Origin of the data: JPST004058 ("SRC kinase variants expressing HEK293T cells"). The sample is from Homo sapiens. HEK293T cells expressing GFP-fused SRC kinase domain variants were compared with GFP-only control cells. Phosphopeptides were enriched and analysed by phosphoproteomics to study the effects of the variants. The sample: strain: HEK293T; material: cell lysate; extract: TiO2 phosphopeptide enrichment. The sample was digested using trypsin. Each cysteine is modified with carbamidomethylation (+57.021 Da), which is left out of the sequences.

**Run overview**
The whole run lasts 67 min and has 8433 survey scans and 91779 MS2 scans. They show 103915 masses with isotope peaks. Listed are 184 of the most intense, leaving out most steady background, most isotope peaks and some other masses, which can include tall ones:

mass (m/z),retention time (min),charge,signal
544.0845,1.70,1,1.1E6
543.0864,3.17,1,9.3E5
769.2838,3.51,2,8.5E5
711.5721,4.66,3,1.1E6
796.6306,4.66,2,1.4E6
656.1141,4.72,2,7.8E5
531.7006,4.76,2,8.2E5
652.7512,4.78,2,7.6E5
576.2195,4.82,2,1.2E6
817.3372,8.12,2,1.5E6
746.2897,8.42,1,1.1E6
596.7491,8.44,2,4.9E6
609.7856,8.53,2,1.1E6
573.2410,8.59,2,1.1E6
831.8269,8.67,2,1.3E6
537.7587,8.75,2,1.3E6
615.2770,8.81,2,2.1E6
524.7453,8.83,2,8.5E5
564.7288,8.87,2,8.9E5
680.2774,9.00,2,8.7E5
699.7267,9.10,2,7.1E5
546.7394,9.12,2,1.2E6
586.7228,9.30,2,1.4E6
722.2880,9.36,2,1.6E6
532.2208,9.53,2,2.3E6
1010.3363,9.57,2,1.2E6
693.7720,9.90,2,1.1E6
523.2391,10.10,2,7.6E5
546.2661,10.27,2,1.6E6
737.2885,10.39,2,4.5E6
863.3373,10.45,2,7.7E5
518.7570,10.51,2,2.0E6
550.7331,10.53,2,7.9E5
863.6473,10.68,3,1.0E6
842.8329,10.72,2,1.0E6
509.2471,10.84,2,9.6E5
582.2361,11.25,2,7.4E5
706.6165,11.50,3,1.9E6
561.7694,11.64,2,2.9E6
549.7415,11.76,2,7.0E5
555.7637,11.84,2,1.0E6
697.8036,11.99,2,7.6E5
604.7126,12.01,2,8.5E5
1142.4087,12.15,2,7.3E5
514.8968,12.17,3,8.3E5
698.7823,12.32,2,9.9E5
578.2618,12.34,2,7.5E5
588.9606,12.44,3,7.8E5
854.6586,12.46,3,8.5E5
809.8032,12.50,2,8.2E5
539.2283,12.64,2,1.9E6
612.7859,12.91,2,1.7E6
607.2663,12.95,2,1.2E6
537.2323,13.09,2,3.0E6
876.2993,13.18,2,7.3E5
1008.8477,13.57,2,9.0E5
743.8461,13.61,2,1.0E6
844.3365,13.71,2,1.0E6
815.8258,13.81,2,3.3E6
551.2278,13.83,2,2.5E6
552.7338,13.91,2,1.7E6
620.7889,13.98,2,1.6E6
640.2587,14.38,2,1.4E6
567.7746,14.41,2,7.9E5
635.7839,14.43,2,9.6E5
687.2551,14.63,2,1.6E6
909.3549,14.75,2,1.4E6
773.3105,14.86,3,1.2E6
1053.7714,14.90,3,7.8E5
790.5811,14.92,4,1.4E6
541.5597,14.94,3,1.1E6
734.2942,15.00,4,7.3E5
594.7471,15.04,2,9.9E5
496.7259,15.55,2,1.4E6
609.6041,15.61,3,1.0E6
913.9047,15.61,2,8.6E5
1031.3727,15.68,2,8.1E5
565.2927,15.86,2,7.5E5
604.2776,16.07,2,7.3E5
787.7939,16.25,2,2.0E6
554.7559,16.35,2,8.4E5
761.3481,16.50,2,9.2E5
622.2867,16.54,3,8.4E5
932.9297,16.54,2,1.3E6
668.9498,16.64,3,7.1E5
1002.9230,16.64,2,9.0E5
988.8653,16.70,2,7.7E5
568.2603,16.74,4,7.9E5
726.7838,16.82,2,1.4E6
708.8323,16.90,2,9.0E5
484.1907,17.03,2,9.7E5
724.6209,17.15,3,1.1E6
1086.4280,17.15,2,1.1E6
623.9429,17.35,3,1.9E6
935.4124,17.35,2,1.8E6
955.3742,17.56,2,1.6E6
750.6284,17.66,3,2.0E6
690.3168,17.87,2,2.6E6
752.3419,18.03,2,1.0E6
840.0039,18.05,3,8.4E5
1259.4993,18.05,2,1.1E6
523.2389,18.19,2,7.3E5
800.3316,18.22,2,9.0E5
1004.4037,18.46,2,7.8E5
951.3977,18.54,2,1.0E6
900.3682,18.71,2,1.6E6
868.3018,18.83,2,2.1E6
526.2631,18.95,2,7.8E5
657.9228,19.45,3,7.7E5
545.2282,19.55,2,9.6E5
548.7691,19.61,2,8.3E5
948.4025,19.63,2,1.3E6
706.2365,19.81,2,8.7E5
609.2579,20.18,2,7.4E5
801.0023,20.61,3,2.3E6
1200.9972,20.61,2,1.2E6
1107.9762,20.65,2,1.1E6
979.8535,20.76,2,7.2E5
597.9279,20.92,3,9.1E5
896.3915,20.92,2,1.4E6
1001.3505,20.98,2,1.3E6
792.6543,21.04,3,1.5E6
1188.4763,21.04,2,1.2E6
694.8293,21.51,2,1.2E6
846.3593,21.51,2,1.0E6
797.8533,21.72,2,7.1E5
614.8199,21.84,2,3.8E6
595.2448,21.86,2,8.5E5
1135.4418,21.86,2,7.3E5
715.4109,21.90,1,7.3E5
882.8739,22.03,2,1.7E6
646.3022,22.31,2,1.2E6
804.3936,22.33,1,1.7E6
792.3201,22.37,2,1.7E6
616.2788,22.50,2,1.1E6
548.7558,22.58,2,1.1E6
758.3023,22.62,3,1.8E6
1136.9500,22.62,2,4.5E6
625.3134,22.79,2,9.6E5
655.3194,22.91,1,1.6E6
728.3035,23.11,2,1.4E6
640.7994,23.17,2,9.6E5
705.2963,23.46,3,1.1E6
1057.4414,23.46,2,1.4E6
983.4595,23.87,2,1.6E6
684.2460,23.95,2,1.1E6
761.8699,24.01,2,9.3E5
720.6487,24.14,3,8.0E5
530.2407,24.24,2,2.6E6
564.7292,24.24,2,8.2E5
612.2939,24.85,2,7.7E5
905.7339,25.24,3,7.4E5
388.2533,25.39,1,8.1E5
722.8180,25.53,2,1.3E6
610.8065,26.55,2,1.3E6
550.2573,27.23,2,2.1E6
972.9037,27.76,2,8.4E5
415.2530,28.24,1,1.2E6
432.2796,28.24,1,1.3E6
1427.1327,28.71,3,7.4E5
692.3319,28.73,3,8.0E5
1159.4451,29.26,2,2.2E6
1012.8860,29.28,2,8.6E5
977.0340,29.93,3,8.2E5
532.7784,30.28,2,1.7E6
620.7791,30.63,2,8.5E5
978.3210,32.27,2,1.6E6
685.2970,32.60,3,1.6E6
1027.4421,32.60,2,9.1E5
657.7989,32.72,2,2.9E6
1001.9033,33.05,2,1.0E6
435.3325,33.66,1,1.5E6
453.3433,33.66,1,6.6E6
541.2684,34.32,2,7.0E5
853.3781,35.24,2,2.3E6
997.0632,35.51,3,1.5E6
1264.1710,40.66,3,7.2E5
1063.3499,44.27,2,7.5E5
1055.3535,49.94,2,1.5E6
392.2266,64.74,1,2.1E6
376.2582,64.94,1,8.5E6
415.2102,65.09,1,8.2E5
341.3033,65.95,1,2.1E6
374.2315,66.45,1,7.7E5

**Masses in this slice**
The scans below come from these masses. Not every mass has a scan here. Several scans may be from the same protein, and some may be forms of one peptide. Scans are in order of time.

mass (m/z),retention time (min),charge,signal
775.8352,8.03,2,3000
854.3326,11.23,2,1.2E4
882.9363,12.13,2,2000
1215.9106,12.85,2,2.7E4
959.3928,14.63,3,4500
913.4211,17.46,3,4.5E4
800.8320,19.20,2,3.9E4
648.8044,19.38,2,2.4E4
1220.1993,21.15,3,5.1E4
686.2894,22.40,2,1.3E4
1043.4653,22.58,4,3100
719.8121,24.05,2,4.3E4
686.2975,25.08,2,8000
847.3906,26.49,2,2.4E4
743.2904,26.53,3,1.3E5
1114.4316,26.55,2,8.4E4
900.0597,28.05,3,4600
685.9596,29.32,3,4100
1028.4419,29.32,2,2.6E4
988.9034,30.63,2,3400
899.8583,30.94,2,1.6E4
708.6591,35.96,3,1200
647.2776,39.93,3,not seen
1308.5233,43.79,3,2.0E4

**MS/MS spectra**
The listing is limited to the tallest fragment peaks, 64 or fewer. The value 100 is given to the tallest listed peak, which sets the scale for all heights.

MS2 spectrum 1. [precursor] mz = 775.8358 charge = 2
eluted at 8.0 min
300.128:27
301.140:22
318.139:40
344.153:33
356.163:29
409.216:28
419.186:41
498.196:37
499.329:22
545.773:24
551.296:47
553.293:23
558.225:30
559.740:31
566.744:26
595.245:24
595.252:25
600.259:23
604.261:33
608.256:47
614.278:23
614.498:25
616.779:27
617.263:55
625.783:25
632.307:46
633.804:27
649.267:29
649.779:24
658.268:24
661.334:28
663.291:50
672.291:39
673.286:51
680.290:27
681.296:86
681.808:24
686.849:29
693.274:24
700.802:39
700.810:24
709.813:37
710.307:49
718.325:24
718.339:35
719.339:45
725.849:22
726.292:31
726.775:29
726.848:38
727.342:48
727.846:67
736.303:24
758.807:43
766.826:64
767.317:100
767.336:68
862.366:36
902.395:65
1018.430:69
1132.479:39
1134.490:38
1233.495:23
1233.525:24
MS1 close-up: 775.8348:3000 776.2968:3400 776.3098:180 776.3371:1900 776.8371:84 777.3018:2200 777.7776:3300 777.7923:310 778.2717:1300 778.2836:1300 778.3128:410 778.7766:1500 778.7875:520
Peaks accounted for: nothing assigned
Match: none found

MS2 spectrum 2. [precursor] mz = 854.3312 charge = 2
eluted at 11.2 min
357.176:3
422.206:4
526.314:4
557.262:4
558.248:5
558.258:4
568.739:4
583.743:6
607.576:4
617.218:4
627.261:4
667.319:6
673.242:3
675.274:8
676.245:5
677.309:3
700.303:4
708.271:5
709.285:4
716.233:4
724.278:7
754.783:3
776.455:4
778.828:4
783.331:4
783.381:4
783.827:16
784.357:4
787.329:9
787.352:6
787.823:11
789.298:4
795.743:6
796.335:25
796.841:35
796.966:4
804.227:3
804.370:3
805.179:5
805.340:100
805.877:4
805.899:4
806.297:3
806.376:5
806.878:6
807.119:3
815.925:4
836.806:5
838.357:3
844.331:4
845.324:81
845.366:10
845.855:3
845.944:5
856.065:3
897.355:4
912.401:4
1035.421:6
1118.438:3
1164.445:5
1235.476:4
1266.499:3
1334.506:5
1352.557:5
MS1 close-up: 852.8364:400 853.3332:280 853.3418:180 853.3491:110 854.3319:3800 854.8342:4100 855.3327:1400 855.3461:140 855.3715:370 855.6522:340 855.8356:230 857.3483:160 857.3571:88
Peaks accounted for: nothing assigned
Match: no peptide assigned

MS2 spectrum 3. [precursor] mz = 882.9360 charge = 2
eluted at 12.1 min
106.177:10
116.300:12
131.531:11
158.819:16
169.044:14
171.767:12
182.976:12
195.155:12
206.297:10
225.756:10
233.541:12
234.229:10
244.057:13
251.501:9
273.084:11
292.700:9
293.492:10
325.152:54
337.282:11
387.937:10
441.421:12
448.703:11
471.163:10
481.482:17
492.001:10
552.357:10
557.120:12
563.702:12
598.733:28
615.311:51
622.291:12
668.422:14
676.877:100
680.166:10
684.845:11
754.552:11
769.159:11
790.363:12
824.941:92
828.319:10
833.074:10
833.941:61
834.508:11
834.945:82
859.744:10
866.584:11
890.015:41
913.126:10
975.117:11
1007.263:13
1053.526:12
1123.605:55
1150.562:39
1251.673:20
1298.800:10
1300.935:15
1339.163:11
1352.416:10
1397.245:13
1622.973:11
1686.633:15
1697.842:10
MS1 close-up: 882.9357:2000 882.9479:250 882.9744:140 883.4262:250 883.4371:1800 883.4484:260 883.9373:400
Peaks accounted for:
615.311: y5
1150.562: b9
833.941: precursor-H3PO4++
Match: LRES[Phospho]ERVTVETHTK - 0.35; alternatively TSQVGAASAPAKES[Phospho]PRK - 0.15; alternatively LRESERVTVETHT[Phospho]K - 0.15
Source protein: Titin (TTN, Q8WZ42), if the peptide is right

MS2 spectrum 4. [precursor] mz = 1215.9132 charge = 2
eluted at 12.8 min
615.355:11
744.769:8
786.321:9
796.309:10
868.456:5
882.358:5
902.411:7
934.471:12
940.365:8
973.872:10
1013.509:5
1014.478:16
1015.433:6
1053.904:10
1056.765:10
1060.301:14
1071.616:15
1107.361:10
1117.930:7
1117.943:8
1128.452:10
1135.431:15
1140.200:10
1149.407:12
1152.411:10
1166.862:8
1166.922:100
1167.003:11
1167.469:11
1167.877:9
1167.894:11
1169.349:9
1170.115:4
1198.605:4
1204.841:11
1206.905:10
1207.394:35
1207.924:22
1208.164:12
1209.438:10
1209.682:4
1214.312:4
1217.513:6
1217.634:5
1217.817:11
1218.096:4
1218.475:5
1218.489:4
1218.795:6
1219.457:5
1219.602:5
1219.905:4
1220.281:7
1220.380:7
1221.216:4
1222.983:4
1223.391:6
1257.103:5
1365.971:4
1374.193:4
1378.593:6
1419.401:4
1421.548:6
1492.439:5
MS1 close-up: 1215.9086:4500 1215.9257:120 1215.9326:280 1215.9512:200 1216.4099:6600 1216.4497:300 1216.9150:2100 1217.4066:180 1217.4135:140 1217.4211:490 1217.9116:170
Peaks accounted for:
786.321: y8
1209.438: y11
796.309: b7
940.365: b9
1107.361: b10
1166.922: precursor-H3PO4++
1206.905: precursor-H2O++
1207.394: precursor-NH3++
Match: HLDGEEDGSS[Phospho]DQS[Phospho]QAS[Phospho]GTTGGR - 0.25; alternatively HLDGEEDGSS[Phospho]DQS[Phospho]QASGTT[Phospho]GGR - 0.10; alternatively HLDGEEDGSS[Phospho]DQS[Phospho]QASGT[Phospho]TGGR - 0.10
Source protein: Melanoma-associated antigen D2 (MAGED2, Q9UNF1), if the peptide is right

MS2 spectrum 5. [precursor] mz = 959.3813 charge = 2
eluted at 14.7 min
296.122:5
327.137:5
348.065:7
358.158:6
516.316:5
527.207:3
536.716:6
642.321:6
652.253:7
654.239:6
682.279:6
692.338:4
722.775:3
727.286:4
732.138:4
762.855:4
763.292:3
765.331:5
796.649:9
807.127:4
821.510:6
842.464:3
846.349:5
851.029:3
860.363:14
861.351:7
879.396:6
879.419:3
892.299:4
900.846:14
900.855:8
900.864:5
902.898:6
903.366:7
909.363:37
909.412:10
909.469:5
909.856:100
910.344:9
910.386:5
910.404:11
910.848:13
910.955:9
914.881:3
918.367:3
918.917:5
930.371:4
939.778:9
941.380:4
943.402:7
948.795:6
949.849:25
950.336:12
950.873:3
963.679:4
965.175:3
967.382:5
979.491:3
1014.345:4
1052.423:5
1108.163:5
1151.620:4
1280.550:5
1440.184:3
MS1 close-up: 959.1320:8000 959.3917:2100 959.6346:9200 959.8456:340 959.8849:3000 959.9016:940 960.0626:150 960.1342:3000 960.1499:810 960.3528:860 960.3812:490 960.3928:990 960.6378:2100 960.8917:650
Peaks accounted for:
910.404: y7
327.137: b2
765.331: b6
910.386: precursor-H3PO4++
950.873: precursor-NH3++
Match: YYSHVDY[Phospho]RDYDEGR - 0.35; alternatively YYSHVDYRDY[Phospho]DEGR - 0.20; alternatively YYS[Phospho]HVDYRDYDEGR - 0.05
Source protein: Periphilin-1 (PPHLN1, Q8NEY8), if the peptide is right

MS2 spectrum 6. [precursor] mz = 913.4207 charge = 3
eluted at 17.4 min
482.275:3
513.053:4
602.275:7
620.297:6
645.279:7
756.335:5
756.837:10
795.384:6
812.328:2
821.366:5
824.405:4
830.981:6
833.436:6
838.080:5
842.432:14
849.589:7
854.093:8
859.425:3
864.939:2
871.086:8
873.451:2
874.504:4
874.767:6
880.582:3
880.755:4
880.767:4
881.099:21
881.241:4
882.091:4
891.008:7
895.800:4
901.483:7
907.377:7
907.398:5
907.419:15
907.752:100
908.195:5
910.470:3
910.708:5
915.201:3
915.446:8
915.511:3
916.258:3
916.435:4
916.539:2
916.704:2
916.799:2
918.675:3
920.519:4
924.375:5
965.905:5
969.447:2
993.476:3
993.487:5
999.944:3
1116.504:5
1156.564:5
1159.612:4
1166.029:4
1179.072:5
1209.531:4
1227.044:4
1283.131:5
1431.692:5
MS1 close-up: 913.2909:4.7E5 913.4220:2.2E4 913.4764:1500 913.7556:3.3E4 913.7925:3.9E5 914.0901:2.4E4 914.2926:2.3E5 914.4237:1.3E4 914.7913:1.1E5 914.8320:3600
Peaks accounted for:
993.487: y11
1227.044: y23++
482.275: b4
1116.504: b20++
1166.029: b21++
1209.531: b22++
920.519: b8-H3PO4
824.405: b14-H3PO4++
916.435: b16-H3PO4++
999.944: b17-H2O++
880.755: precursor-H3PO4+++
907.419: precursor-H2O+++
907.752: precursor-NH3+++
Match: ERPVQS[Phospho]LKTSRDTS[Phospho]PSSGSAVSSSK - 0.35; alternatively ERPVQSLKTS[Phospho]RDTS[Phospho]PSSGSAVSSSK - 0.20; alternatively ERPVQSLKTSRDT[Phospho]S[Phospho]PSSGSAVSSSK - 0.10; alternatively ERPVQS[Phospho]LKTS[Phospho]RDTSPSSGSAVSSSK - 0.05
Source protein: Periphilin-1 (PPHLN1, Q8NEY8), if the peptide is right

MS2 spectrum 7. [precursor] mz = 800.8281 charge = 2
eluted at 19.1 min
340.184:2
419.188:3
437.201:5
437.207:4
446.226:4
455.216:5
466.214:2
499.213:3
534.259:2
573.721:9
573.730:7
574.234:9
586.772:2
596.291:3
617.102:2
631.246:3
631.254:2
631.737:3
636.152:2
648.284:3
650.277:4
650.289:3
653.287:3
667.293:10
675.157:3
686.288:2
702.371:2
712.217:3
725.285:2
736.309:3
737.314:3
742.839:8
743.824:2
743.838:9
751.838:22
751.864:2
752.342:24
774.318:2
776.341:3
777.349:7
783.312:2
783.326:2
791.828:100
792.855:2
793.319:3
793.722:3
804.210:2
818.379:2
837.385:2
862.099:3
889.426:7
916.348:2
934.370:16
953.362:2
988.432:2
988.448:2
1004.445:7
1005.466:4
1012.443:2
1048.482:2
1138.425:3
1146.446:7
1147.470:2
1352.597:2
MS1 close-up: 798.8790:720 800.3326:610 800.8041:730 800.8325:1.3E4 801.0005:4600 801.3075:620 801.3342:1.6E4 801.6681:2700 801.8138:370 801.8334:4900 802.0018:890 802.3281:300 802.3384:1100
Peaks accounted for:
446.226: y4
934.370: y8
1146.446: y10
573.730: y10++
631.246: y11++
736.309: y13++
340.184: b3
455.216: b4
667.293: b6
988.432: b9
916.348: y8-H2O
1048.482: y10-H3PO4
437.201: b4-H2O
534.259: b5-H2O
751.838: precursor-H3PO4++
791.828: precursor-H2O++
574.234: y10++ 13C
752.342: precursor-H3PO4++ 13C
Match: EPLDPDPSHS[Phospho]PSDK - 0.85
Source protein: Torsin-1A-interacting protein 2 (TOR1AIP2, Q8NFQ8)

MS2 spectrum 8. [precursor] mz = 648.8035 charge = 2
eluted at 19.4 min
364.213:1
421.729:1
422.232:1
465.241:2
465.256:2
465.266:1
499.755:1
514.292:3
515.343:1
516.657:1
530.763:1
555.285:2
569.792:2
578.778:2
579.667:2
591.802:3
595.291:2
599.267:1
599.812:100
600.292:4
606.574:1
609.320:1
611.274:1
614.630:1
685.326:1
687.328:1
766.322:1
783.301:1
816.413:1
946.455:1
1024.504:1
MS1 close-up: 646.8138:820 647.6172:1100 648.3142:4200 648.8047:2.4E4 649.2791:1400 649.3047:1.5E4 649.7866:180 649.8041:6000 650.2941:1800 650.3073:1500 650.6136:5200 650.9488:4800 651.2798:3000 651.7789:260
Peaks accounted for:
514.292: y4
364.213: y6++
421.729: y7++
465.241: y8++
783.301: b7
499.755: y9-H3PO4++
685.326: b7-H3PO4
1024.504: b10-H3PO4
599.812: precursor-H3PO4++
422.232: y7++ 13C
Match: SIS[Phospho]SDGRPLER - 0.75; alternatively S[Phospho]ISSDGRPLER - 0.10; alternatively SISS[Phospho]DGRPLER - 0.10
Source protein: Signal-induced proliferation-associated 1-like protein 1 (SIPA1L1, O43166)

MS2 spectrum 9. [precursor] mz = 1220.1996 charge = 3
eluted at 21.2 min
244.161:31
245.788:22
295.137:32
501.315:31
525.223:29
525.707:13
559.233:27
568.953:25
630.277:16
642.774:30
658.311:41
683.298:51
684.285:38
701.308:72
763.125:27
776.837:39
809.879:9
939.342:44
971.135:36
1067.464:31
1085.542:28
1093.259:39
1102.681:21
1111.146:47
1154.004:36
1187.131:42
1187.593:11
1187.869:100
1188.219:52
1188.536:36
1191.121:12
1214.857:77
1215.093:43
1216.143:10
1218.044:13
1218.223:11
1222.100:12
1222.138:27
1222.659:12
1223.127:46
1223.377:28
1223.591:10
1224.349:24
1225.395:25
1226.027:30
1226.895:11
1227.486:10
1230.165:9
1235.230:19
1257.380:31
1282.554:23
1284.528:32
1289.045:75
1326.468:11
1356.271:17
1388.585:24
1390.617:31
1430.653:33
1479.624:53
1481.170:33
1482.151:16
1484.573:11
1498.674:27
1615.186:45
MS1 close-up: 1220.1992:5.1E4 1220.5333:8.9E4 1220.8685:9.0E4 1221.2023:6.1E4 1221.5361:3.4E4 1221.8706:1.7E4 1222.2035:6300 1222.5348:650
Peaks accounted for:
501.315: y4
1282.554: y10
776.837: y13++
1479.624: y27++
1615.186: y30++
559.233: b5
630.277: b6
701.308: b7
1430.653: y27-H3PO4++
683.298: b7-H2O
684.285: b7-NH3
1067.464: b11-NH3
Match: AQETEAAPSQAPADEPEPESAAAQS[Phospho]QENQDTRPK - 0.55
Source protein: Melanoma-associated antigen D2 (MAGED2, Q9UNF1), if the peptide is right

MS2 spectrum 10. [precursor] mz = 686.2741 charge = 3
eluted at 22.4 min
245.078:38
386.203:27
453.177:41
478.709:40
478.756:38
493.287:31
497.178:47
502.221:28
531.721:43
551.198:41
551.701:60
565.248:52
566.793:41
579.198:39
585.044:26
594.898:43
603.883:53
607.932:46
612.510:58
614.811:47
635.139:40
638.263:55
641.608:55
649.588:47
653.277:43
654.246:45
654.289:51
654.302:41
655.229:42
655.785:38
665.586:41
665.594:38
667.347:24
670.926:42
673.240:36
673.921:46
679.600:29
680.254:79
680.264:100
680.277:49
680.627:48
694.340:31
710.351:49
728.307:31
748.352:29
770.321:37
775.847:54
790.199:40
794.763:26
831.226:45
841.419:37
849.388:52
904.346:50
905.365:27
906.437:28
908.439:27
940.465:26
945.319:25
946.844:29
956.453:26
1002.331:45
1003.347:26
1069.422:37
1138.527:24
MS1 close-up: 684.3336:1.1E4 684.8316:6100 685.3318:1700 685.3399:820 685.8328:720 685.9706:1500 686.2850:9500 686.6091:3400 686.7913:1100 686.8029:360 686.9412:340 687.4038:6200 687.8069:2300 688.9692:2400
Peaks accounted for:
945.319: y7
1002.331: y8
551.198: y9++
673.240: y11++
245.078: b2
478.709: b8++
904.346: y8-H3PO4
502.221: y9-H3PO4++
694.340: b6-H2O
946.844: b16-H2O++
680.277: precursor-H2O+++
Match: EDKPEIEDVGS[Phospho]DEEEEK - 0.35
Source protein: Heat shock protein HSP 90-alpha (HSP90AA1, P07900), if the peptide is right

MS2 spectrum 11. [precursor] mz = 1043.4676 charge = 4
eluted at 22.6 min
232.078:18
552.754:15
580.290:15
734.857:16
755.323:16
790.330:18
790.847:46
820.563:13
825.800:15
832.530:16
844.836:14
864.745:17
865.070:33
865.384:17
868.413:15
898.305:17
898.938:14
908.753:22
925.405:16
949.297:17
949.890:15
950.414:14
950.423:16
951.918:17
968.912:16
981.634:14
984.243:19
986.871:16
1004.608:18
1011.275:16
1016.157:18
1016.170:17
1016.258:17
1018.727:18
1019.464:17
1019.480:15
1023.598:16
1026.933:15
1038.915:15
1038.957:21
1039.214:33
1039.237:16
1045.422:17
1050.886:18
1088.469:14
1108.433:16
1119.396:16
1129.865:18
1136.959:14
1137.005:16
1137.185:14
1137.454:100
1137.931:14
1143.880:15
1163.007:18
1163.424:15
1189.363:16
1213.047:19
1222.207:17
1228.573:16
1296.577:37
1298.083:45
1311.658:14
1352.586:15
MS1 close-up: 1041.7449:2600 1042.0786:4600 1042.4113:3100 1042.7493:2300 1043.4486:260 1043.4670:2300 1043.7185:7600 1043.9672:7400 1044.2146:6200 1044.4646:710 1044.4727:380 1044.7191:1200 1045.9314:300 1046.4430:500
Peaks accounted for: nothing assigned
Match: no confident match

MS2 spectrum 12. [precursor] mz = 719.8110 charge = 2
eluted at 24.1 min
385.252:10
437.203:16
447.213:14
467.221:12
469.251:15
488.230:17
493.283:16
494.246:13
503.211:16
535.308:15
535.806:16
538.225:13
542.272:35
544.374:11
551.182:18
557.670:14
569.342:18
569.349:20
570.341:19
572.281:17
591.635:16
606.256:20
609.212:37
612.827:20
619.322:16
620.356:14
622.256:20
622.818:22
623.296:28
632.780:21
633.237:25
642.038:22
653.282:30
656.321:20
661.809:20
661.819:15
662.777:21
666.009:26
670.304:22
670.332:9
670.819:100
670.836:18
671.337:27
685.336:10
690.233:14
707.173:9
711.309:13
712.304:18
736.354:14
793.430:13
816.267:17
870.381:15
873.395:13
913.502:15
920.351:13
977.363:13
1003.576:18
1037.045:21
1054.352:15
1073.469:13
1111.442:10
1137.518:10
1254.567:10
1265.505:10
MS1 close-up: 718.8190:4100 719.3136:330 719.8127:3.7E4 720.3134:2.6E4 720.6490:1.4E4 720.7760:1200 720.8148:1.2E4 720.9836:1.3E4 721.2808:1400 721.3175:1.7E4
Peaks accounted for:
385.252: y3
569.342: y5
873.395: y7
437.203: y7++
542.272: y9++
632.780: y10++
1054.352: b9
493.283: y9-H3PO4++
670.819: precursor-H3PO4++
Match: SST[Phospho]PLHS[Phospho]PSPIR - 0.70; alternatively S[Phospho]STPLHS[Phospho]PSPIR - 0.10; alternatively SS[Phospho]TPLHS[Phospho]PSPIR - 0.05
Source protein: BAG family molecular chaperone regulator 3 (BAG3, O95817)

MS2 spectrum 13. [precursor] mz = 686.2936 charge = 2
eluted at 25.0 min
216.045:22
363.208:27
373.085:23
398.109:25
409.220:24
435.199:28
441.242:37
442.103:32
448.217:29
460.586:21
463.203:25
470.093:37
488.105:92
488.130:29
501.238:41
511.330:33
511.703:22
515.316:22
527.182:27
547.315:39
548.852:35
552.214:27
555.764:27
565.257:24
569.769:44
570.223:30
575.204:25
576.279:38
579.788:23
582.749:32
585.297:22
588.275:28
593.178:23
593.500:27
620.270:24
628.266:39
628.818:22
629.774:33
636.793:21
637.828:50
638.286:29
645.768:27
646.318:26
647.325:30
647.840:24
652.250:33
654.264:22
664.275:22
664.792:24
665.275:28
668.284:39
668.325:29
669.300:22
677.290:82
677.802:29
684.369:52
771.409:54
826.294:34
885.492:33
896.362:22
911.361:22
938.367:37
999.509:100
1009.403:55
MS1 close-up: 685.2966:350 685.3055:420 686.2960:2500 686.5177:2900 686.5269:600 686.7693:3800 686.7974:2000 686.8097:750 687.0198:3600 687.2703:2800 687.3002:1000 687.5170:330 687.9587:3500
Peaks accounted for:
547.315: y5
684.369: y6
771.409: y7
999.509: y9
373.085: b2
488.105: b3
938.367: b7
1009.403: b8
555.764: y10-H2O++
470.093: b3-H2O
216.045: a1
677.290: precursor-H2O++
409.220: internal SHLA
Match: Y[Phospho]EDLSHLAESK - 0.99
Source protein: Utrophin (UTRN, P46939)

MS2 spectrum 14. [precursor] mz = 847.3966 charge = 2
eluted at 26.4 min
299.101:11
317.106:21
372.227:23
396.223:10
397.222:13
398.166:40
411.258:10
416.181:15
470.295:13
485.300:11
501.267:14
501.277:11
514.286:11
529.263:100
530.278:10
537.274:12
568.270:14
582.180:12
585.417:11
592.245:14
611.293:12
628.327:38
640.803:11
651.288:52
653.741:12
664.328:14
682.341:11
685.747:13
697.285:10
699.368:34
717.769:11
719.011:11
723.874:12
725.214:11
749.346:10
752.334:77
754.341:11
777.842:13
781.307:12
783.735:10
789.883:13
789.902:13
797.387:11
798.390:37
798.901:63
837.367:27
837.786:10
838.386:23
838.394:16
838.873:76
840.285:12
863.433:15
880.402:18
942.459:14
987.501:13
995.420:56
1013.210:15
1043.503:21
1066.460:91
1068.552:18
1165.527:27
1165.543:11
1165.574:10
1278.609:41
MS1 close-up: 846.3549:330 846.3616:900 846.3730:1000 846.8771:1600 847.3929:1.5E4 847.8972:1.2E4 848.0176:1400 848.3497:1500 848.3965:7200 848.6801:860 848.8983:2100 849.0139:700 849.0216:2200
Peaks accounted for:
651.288: y5
752.334: y6
880.402: y7
995.420: y8
1066.460: y9
1165.527: y10
1278.609: y11
317.106: b3
416.181: b4
529.263: b5
628.327: b6
699.368: b7
942.459: b9
1043.503: b10
299.101: b3-H2O
398.166: b4-H2O
682.341: b7-NH3
501.267: a5
838.386: precursor-H2O++
838.873: precursor-NH3++
Match: NDSVIVADQTPT[Phospho]PTR - 0.70; alternatively NDSVIVADQTPTPT[Phospho]R - 0.30
Source protein: Cyclic AMP-dependent transcription factor ATF-2 (ATF2, P15336)

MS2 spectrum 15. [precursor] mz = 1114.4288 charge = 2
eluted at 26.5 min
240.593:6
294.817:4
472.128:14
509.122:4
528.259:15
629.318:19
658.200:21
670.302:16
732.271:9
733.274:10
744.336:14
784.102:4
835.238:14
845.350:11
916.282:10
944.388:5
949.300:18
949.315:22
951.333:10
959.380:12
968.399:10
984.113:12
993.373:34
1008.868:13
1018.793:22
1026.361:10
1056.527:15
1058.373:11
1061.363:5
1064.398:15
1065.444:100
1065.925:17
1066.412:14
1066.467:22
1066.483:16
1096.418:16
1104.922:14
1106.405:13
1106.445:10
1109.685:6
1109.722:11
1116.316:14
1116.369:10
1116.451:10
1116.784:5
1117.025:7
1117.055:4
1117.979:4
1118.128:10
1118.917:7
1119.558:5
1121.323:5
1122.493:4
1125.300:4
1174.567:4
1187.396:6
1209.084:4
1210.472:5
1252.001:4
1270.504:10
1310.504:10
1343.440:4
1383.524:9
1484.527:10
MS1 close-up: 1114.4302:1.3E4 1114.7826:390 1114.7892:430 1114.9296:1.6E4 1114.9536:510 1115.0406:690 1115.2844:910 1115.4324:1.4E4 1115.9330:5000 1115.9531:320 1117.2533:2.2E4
Peaks accounted for:
528.259: y4
744.336: y6
1026.361: y8
1383.524: y11
993.373: y17++
732.271: b7
845.350: b8
1484.527: b13
944.388: y17-H3PO4++
1065.444: precursor-H3PO4++
Match: LEGDSDDLLEDS[Phospho]DSEEHSR - 0.90
Source protein: Dual E2 ubiquitin-conjugating enzyme/E3 ubiquitin-protein ligase BIRC6 (BIRC6, Q9NR09)

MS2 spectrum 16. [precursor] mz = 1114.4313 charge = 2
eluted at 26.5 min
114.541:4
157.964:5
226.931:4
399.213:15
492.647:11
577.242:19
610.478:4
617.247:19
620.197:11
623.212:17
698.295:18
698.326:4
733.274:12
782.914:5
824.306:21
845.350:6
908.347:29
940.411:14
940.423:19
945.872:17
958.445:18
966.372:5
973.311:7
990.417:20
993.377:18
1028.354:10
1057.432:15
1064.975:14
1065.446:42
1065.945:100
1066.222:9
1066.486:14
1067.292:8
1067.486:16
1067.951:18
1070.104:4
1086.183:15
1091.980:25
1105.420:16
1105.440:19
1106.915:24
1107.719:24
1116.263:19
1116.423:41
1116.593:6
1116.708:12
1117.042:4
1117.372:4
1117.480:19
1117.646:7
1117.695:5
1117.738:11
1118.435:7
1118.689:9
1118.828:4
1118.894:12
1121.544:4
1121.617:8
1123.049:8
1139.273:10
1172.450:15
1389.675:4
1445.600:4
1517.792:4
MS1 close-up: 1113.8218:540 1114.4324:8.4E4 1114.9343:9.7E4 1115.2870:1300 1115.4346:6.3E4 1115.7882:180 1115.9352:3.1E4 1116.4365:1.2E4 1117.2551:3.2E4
Peaks accounted for:
399.213: y3
824.306: y6
993.377: y17++
617.247: b6
958.445: b9
1172.450: y10-H3PO4
1065.446: precursor-H3PO4++
1105.440: precursor-H2O++
1065.945: precursor-H3PO4++ 13C
Match: LEGDSDDLLEDSDS[Phospho]EEHSR - 0.75; alternatively LEGDSDDLLEDS[Phospho]DSEEHSR - 0.10
Source protein: Dual E2 ubiquitin-conjugating enzyme/E3 ubiquitin-protein ligase BIRC6 (BIRC6, Q9NR09)

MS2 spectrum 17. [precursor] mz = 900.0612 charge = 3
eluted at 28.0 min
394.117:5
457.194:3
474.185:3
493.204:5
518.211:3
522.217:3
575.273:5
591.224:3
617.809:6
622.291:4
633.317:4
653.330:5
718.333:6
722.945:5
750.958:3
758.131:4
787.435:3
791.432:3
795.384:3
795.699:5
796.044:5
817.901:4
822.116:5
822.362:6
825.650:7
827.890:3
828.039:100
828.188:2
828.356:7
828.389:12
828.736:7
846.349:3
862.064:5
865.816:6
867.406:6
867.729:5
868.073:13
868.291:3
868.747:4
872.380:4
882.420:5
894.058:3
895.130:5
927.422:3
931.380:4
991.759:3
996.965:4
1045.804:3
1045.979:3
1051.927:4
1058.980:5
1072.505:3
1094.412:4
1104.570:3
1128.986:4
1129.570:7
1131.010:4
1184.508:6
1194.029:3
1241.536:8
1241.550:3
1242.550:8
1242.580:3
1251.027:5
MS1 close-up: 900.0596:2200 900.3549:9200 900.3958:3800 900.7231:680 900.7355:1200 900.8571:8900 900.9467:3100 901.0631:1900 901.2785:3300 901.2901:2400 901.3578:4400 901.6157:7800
Peaks accounted for:
787.435: y7
1104.570: y10
996.965: y18++
1128.986: y20++
1241.550: y22++
828.039: y22+++
1184.508: y21-NH3++
867.406: precursor-H3PO4+++
894.058: precursor-H2O+++
Match: SEPQS[Phospho]PTEELSEAETESKPQTEGK - 0.30; alternatively SEPQSPTEELSEAETES[Phospho]KPQTEGK - 0.20
Source protein: Sorting nexin-19 (SNX19, Q92543), if the peptide is right

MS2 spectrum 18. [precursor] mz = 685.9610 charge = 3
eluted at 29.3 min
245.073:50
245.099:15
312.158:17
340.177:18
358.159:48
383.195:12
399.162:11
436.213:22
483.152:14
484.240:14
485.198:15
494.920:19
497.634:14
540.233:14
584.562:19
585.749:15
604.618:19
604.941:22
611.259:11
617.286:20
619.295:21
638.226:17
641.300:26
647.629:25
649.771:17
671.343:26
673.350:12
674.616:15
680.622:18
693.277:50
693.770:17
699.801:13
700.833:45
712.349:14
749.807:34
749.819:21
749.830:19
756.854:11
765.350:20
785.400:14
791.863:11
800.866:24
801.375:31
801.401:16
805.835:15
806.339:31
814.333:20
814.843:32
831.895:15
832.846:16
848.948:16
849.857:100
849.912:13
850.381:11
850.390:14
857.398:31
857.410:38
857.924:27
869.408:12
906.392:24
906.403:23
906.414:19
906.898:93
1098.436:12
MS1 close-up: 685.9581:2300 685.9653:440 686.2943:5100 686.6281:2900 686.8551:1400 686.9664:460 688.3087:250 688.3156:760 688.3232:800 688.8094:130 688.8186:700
Peaks accounted for:
673.350: y6
485.198: y8++
1098.436: y9
693.277: y12++
749.819: y13++
814.333: y14++
849.857: y15++
906.403: y16++
245.073: b2
358.159: b3
436.213: y8-H3PO4++
700.833: y13-H3PO4++
765.350: y14-H3PO4++
805.835: y14-NH3++
800.866: y15-H3PO4++
857.410: y16-H3PO4++
540.233: b5-H2O
906.392: b17-H3PO4++
801.375: y15-H3PO4++ 13C
Match: DELAELSEAES[Phospho]EGDEKPK - 0.98
Source protein: Chromodomain-helicase-DNA-binding protein 9 (CHD9, Q3L8U1)

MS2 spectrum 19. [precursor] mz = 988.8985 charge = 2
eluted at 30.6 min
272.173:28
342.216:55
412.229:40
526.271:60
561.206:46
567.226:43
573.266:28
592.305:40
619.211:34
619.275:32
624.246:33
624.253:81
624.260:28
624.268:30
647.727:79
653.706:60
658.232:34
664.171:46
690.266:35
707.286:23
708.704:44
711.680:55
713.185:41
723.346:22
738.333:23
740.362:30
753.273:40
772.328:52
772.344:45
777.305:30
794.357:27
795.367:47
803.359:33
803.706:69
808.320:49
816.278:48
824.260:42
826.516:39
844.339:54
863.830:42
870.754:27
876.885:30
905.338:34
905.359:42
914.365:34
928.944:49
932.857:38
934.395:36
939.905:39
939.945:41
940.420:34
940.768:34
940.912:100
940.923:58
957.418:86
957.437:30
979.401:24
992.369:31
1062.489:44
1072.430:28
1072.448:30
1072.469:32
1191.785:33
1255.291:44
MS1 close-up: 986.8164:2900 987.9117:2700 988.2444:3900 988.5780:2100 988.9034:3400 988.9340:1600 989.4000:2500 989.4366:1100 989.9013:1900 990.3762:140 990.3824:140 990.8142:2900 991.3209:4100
Peaks accounted for:
272.173: y2
567.226: y5
624.253: y6
794.357: y8
957.418: y9
1072.448: y10
772.328: y15++
690.266: b6
777.305: b7
905.359: b8
412.229: y4-H3PO4
526.271: y6-H3PO4
723.346: y15-H3PO4++
803.359: y16-H3PO4++
939.905: precursor-H3PO4++
Match: SWCQGASQDYGLGGAS[Phospho]PR - 0.99
Source protein: 182 kDa tankyrase-1-binding protein (TNKS1BP1, Q9C0C2)

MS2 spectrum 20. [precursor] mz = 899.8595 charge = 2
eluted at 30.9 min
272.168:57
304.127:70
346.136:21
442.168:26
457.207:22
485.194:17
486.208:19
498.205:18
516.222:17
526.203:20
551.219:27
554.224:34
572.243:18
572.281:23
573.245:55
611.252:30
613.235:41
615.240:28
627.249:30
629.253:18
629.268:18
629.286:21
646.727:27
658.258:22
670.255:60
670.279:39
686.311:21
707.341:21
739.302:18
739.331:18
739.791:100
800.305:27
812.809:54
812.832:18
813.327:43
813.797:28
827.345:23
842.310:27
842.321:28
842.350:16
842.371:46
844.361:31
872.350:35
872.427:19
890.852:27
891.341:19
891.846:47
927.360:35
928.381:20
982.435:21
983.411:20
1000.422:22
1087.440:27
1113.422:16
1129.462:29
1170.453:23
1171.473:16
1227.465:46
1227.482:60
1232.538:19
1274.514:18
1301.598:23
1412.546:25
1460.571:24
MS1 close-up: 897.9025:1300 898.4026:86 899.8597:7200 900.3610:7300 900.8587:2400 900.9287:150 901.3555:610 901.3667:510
Peaks accounted for:
272.168: y2
526.203: y4
613.235: y5
670.255: y6
927.360: y8
1113.422: y9
1170.453: y10
1227.482: y11
739.302: y13++
812.832: y14++
485.194: b4
572.243: b5
629.253: b6
872.350: b8
1000.422: b9
1129.462: b10
572.281: y6-H3PO4
1460.571: y13-NH3
304.127: b3-H2O
554.224: b5-H2O
611.252: b6-H2O
457.207: a4
844.361: a8
890.852: precursor-H2O++
891.341: precursor-NH3++
Match: SSFYSGGWQEGSSS[Phospho]PR - 0.95
Source protein: Zinc finger and BTB domain-containing protein 8A (ZBTB8A, Q96BR9)

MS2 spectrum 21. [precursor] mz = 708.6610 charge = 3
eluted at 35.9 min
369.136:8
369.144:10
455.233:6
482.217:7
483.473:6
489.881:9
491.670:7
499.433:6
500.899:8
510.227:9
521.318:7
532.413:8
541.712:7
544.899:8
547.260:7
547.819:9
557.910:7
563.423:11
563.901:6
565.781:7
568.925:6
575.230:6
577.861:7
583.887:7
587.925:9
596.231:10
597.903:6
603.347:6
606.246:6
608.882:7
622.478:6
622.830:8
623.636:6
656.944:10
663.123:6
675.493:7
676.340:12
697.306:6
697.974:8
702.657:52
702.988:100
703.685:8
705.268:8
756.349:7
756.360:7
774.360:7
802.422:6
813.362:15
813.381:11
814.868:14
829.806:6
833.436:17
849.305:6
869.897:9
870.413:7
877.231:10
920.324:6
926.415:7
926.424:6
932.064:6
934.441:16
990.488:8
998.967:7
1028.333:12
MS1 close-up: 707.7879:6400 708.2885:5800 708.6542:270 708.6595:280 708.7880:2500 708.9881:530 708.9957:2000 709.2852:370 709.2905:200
Peaks accounted for:
813.362: y13++
869.897: y14++
369.144: b3-NH3
482.217: b4-NH3
702.657: precursor-H2O+++
702.988: precursor-NH3+++
Match: QEQIDNQY[Phospho]HSLLELGEK - 0.55; alternatively QEQIDNQYHS[Phospho]LLELGEK - 0.05
Source protein: a variant or close relative of Spectrin alpha chain, non-erythrocytic 1 (SPTAN1, Q13813), if the peptide is right

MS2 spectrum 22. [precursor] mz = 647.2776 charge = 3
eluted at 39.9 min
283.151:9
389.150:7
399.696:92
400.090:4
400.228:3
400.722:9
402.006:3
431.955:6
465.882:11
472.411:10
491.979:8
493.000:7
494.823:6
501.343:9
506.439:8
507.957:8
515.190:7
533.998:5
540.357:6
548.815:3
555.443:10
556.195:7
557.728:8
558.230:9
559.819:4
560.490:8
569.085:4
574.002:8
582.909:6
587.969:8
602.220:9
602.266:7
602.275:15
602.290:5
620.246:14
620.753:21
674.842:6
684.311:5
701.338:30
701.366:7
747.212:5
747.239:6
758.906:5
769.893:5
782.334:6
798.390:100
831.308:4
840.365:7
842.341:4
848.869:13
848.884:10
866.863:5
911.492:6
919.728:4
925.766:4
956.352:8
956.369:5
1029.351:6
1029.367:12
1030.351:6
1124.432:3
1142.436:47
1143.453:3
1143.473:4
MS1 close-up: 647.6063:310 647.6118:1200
Peaks accounted for:
602.266: y4
701.338: y5
798.390: y6
399.696: y6++
911.492: y7
848.869: y14++
1029.351: b9
515.190: b9++
1142.436: b10
620.246: b11++
684.311: y5-NH3
782.334: y13-H2O++
840.365: y14-NH3++
1124.432: b10-H2O
620.753: b11++ 13C
1030.351: b9 13C
Match: GWDSSHEDDLPVY[Phospho]LAR - 0.85
Source protein: Isoform LCRMP-4 of Dihydropyrimidinase-related protein 3 (DPYSL3, Q14195-2)

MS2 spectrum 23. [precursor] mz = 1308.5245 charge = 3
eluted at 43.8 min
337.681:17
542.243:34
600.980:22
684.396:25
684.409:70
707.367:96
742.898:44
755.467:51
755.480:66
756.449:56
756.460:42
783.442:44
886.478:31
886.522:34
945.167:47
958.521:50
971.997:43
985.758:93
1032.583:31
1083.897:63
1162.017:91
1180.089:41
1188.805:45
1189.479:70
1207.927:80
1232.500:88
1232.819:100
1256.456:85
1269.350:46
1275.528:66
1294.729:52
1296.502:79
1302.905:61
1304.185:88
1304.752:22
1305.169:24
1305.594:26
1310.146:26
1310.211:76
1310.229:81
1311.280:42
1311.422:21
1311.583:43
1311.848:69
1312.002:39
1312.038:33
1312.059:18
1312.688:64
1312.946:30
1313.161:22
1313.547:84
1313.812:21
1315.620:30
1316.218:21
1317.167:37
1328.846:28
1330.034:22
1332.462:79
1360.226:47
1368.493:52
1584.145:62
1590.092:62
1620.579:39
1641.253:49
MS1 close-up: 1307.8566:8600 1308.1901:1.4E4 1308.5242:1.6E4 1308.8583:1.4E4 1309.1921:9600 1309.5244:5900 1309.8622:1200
Peaks accounted for:
684.409: y6
886.478: y8
1188.805: y32+++
542.243: b5
1332.462: b23++
1189.479: b10-H2O
Match: IDEPSTPY[Phospho]HSMMGDDEDACSDTEATEAMAPDILAR as its M+2 isotope - 0.20; alternatively IDEPST[Phospho]PYHSMMGDDEDACSDTEATEAMAPDILAR as its M+2 isotope - 0.10; alternatively IDEPSTPYHS[Phospho]MMGDDEDACSDTEATEAMAPDILAR as its M+2 isotope - 0.10; alternatively IDEPSTPYHSMMGDDEDACSDTEAT[Phospho]EAMAPDILAR as its M+2 isotope - 0.05
Source protein: Protein phosphatase inhibitor 2 (PPP1R2, P41236), if the peptide is right

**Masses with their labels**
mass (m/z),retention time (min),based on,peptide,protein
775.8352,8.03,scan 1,unknown,-
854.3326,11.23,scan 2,unknown,-
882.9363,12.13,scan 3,LRES[Phospho]ERVTVETHTK (only a guess),"TTN, if the peptide is right"
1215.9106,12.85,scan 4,HLDGEEDGSS[Phospho]DQS[Phospho]QAS[Phospho]GTTGGR (only a guess),"MAGED2, if the peptide is right"
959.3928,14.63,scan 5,YYSHVDY[Phospho]RDYDEGR (only a guess),"PPHLN1, if the peptide is right"
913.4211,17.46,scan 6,ERPVQS[Phospho]LKTSRDTS[Phospho]PSSGSAVSSSK (only a guess),"PPHLN1, if the peptide is right"
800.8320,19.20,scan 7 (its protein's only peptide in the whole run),EPLDPDPSHS[Phospho]PSDK,TOR1AIP2 (rests on one peptide)
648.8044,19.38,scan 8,SIS[Phospho]SDGRPLER (site uncertain),SIPA1L1
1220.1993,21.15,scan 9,AQETEAAPSQAPADEPEPESAAAQS[Phospho]QENQDTRPK (uncertain),"MAGED2, if the peptide is right"
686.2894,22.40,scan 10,EDKPEIEDVGS[Phospho]DEEEEK (only a guess),"HSP90AA1, if the peptide is right"
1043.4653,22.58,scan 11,unknown,-
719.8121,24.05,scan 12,SST[Phospho]PLHS[Phospho]PSPIR (site uncertain),BAG3
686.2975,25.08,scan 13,Y[Phospho]EDLSHLAESK,UTRN
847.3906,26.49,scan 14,NDSVIVADQTPT[Phospho]PTR (site uncertain),ATF2
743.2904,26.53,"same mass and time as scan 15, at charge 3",LEGDSDDLLEDS[Phospho]DSEEHSR,BIRC6
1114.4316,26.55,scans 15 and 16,LEGDSDDLLEDS[Phospho]DSEEHSR,BIRC6
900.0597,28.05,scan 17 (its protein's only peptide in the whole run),SEPQS[Phospho]PTEELSEAETESKPQTEGK (only a guess),"SNX19, if the peptide is right (rests on one peptide)"
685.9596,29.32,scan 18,DELAELSEAES[Phospho]EGDEKPK,CHD9
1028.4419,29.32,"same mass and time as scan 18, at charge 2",DELAELSEAES[Phospho]EGDEKPK,CHD9
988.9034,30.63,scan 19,SWCQGASQDYGLGGAS[Phospho]PR,TNKS1BP1
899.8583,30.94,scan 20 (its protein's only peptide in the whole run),SSFYSGGWQEGSSS[Phospho]PR,ZBTB8A (rests on one peptide)
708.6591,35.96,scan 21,QEQIDNQY[Phospho]HSLLELGEK (uncertain),"a variant or close relative of SPTAN1, if the peptide is right"
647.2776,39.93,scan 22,GWDSSHEDDLPVY[Phospho]LAR,DPYSL3
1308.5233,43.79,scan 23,IDEPSTPY[Phospho]HSMMGDDEDACSDTEATEAMAPDILAR as its M+2 isotope (only a guess),"PPP1R2, if the peptide is right"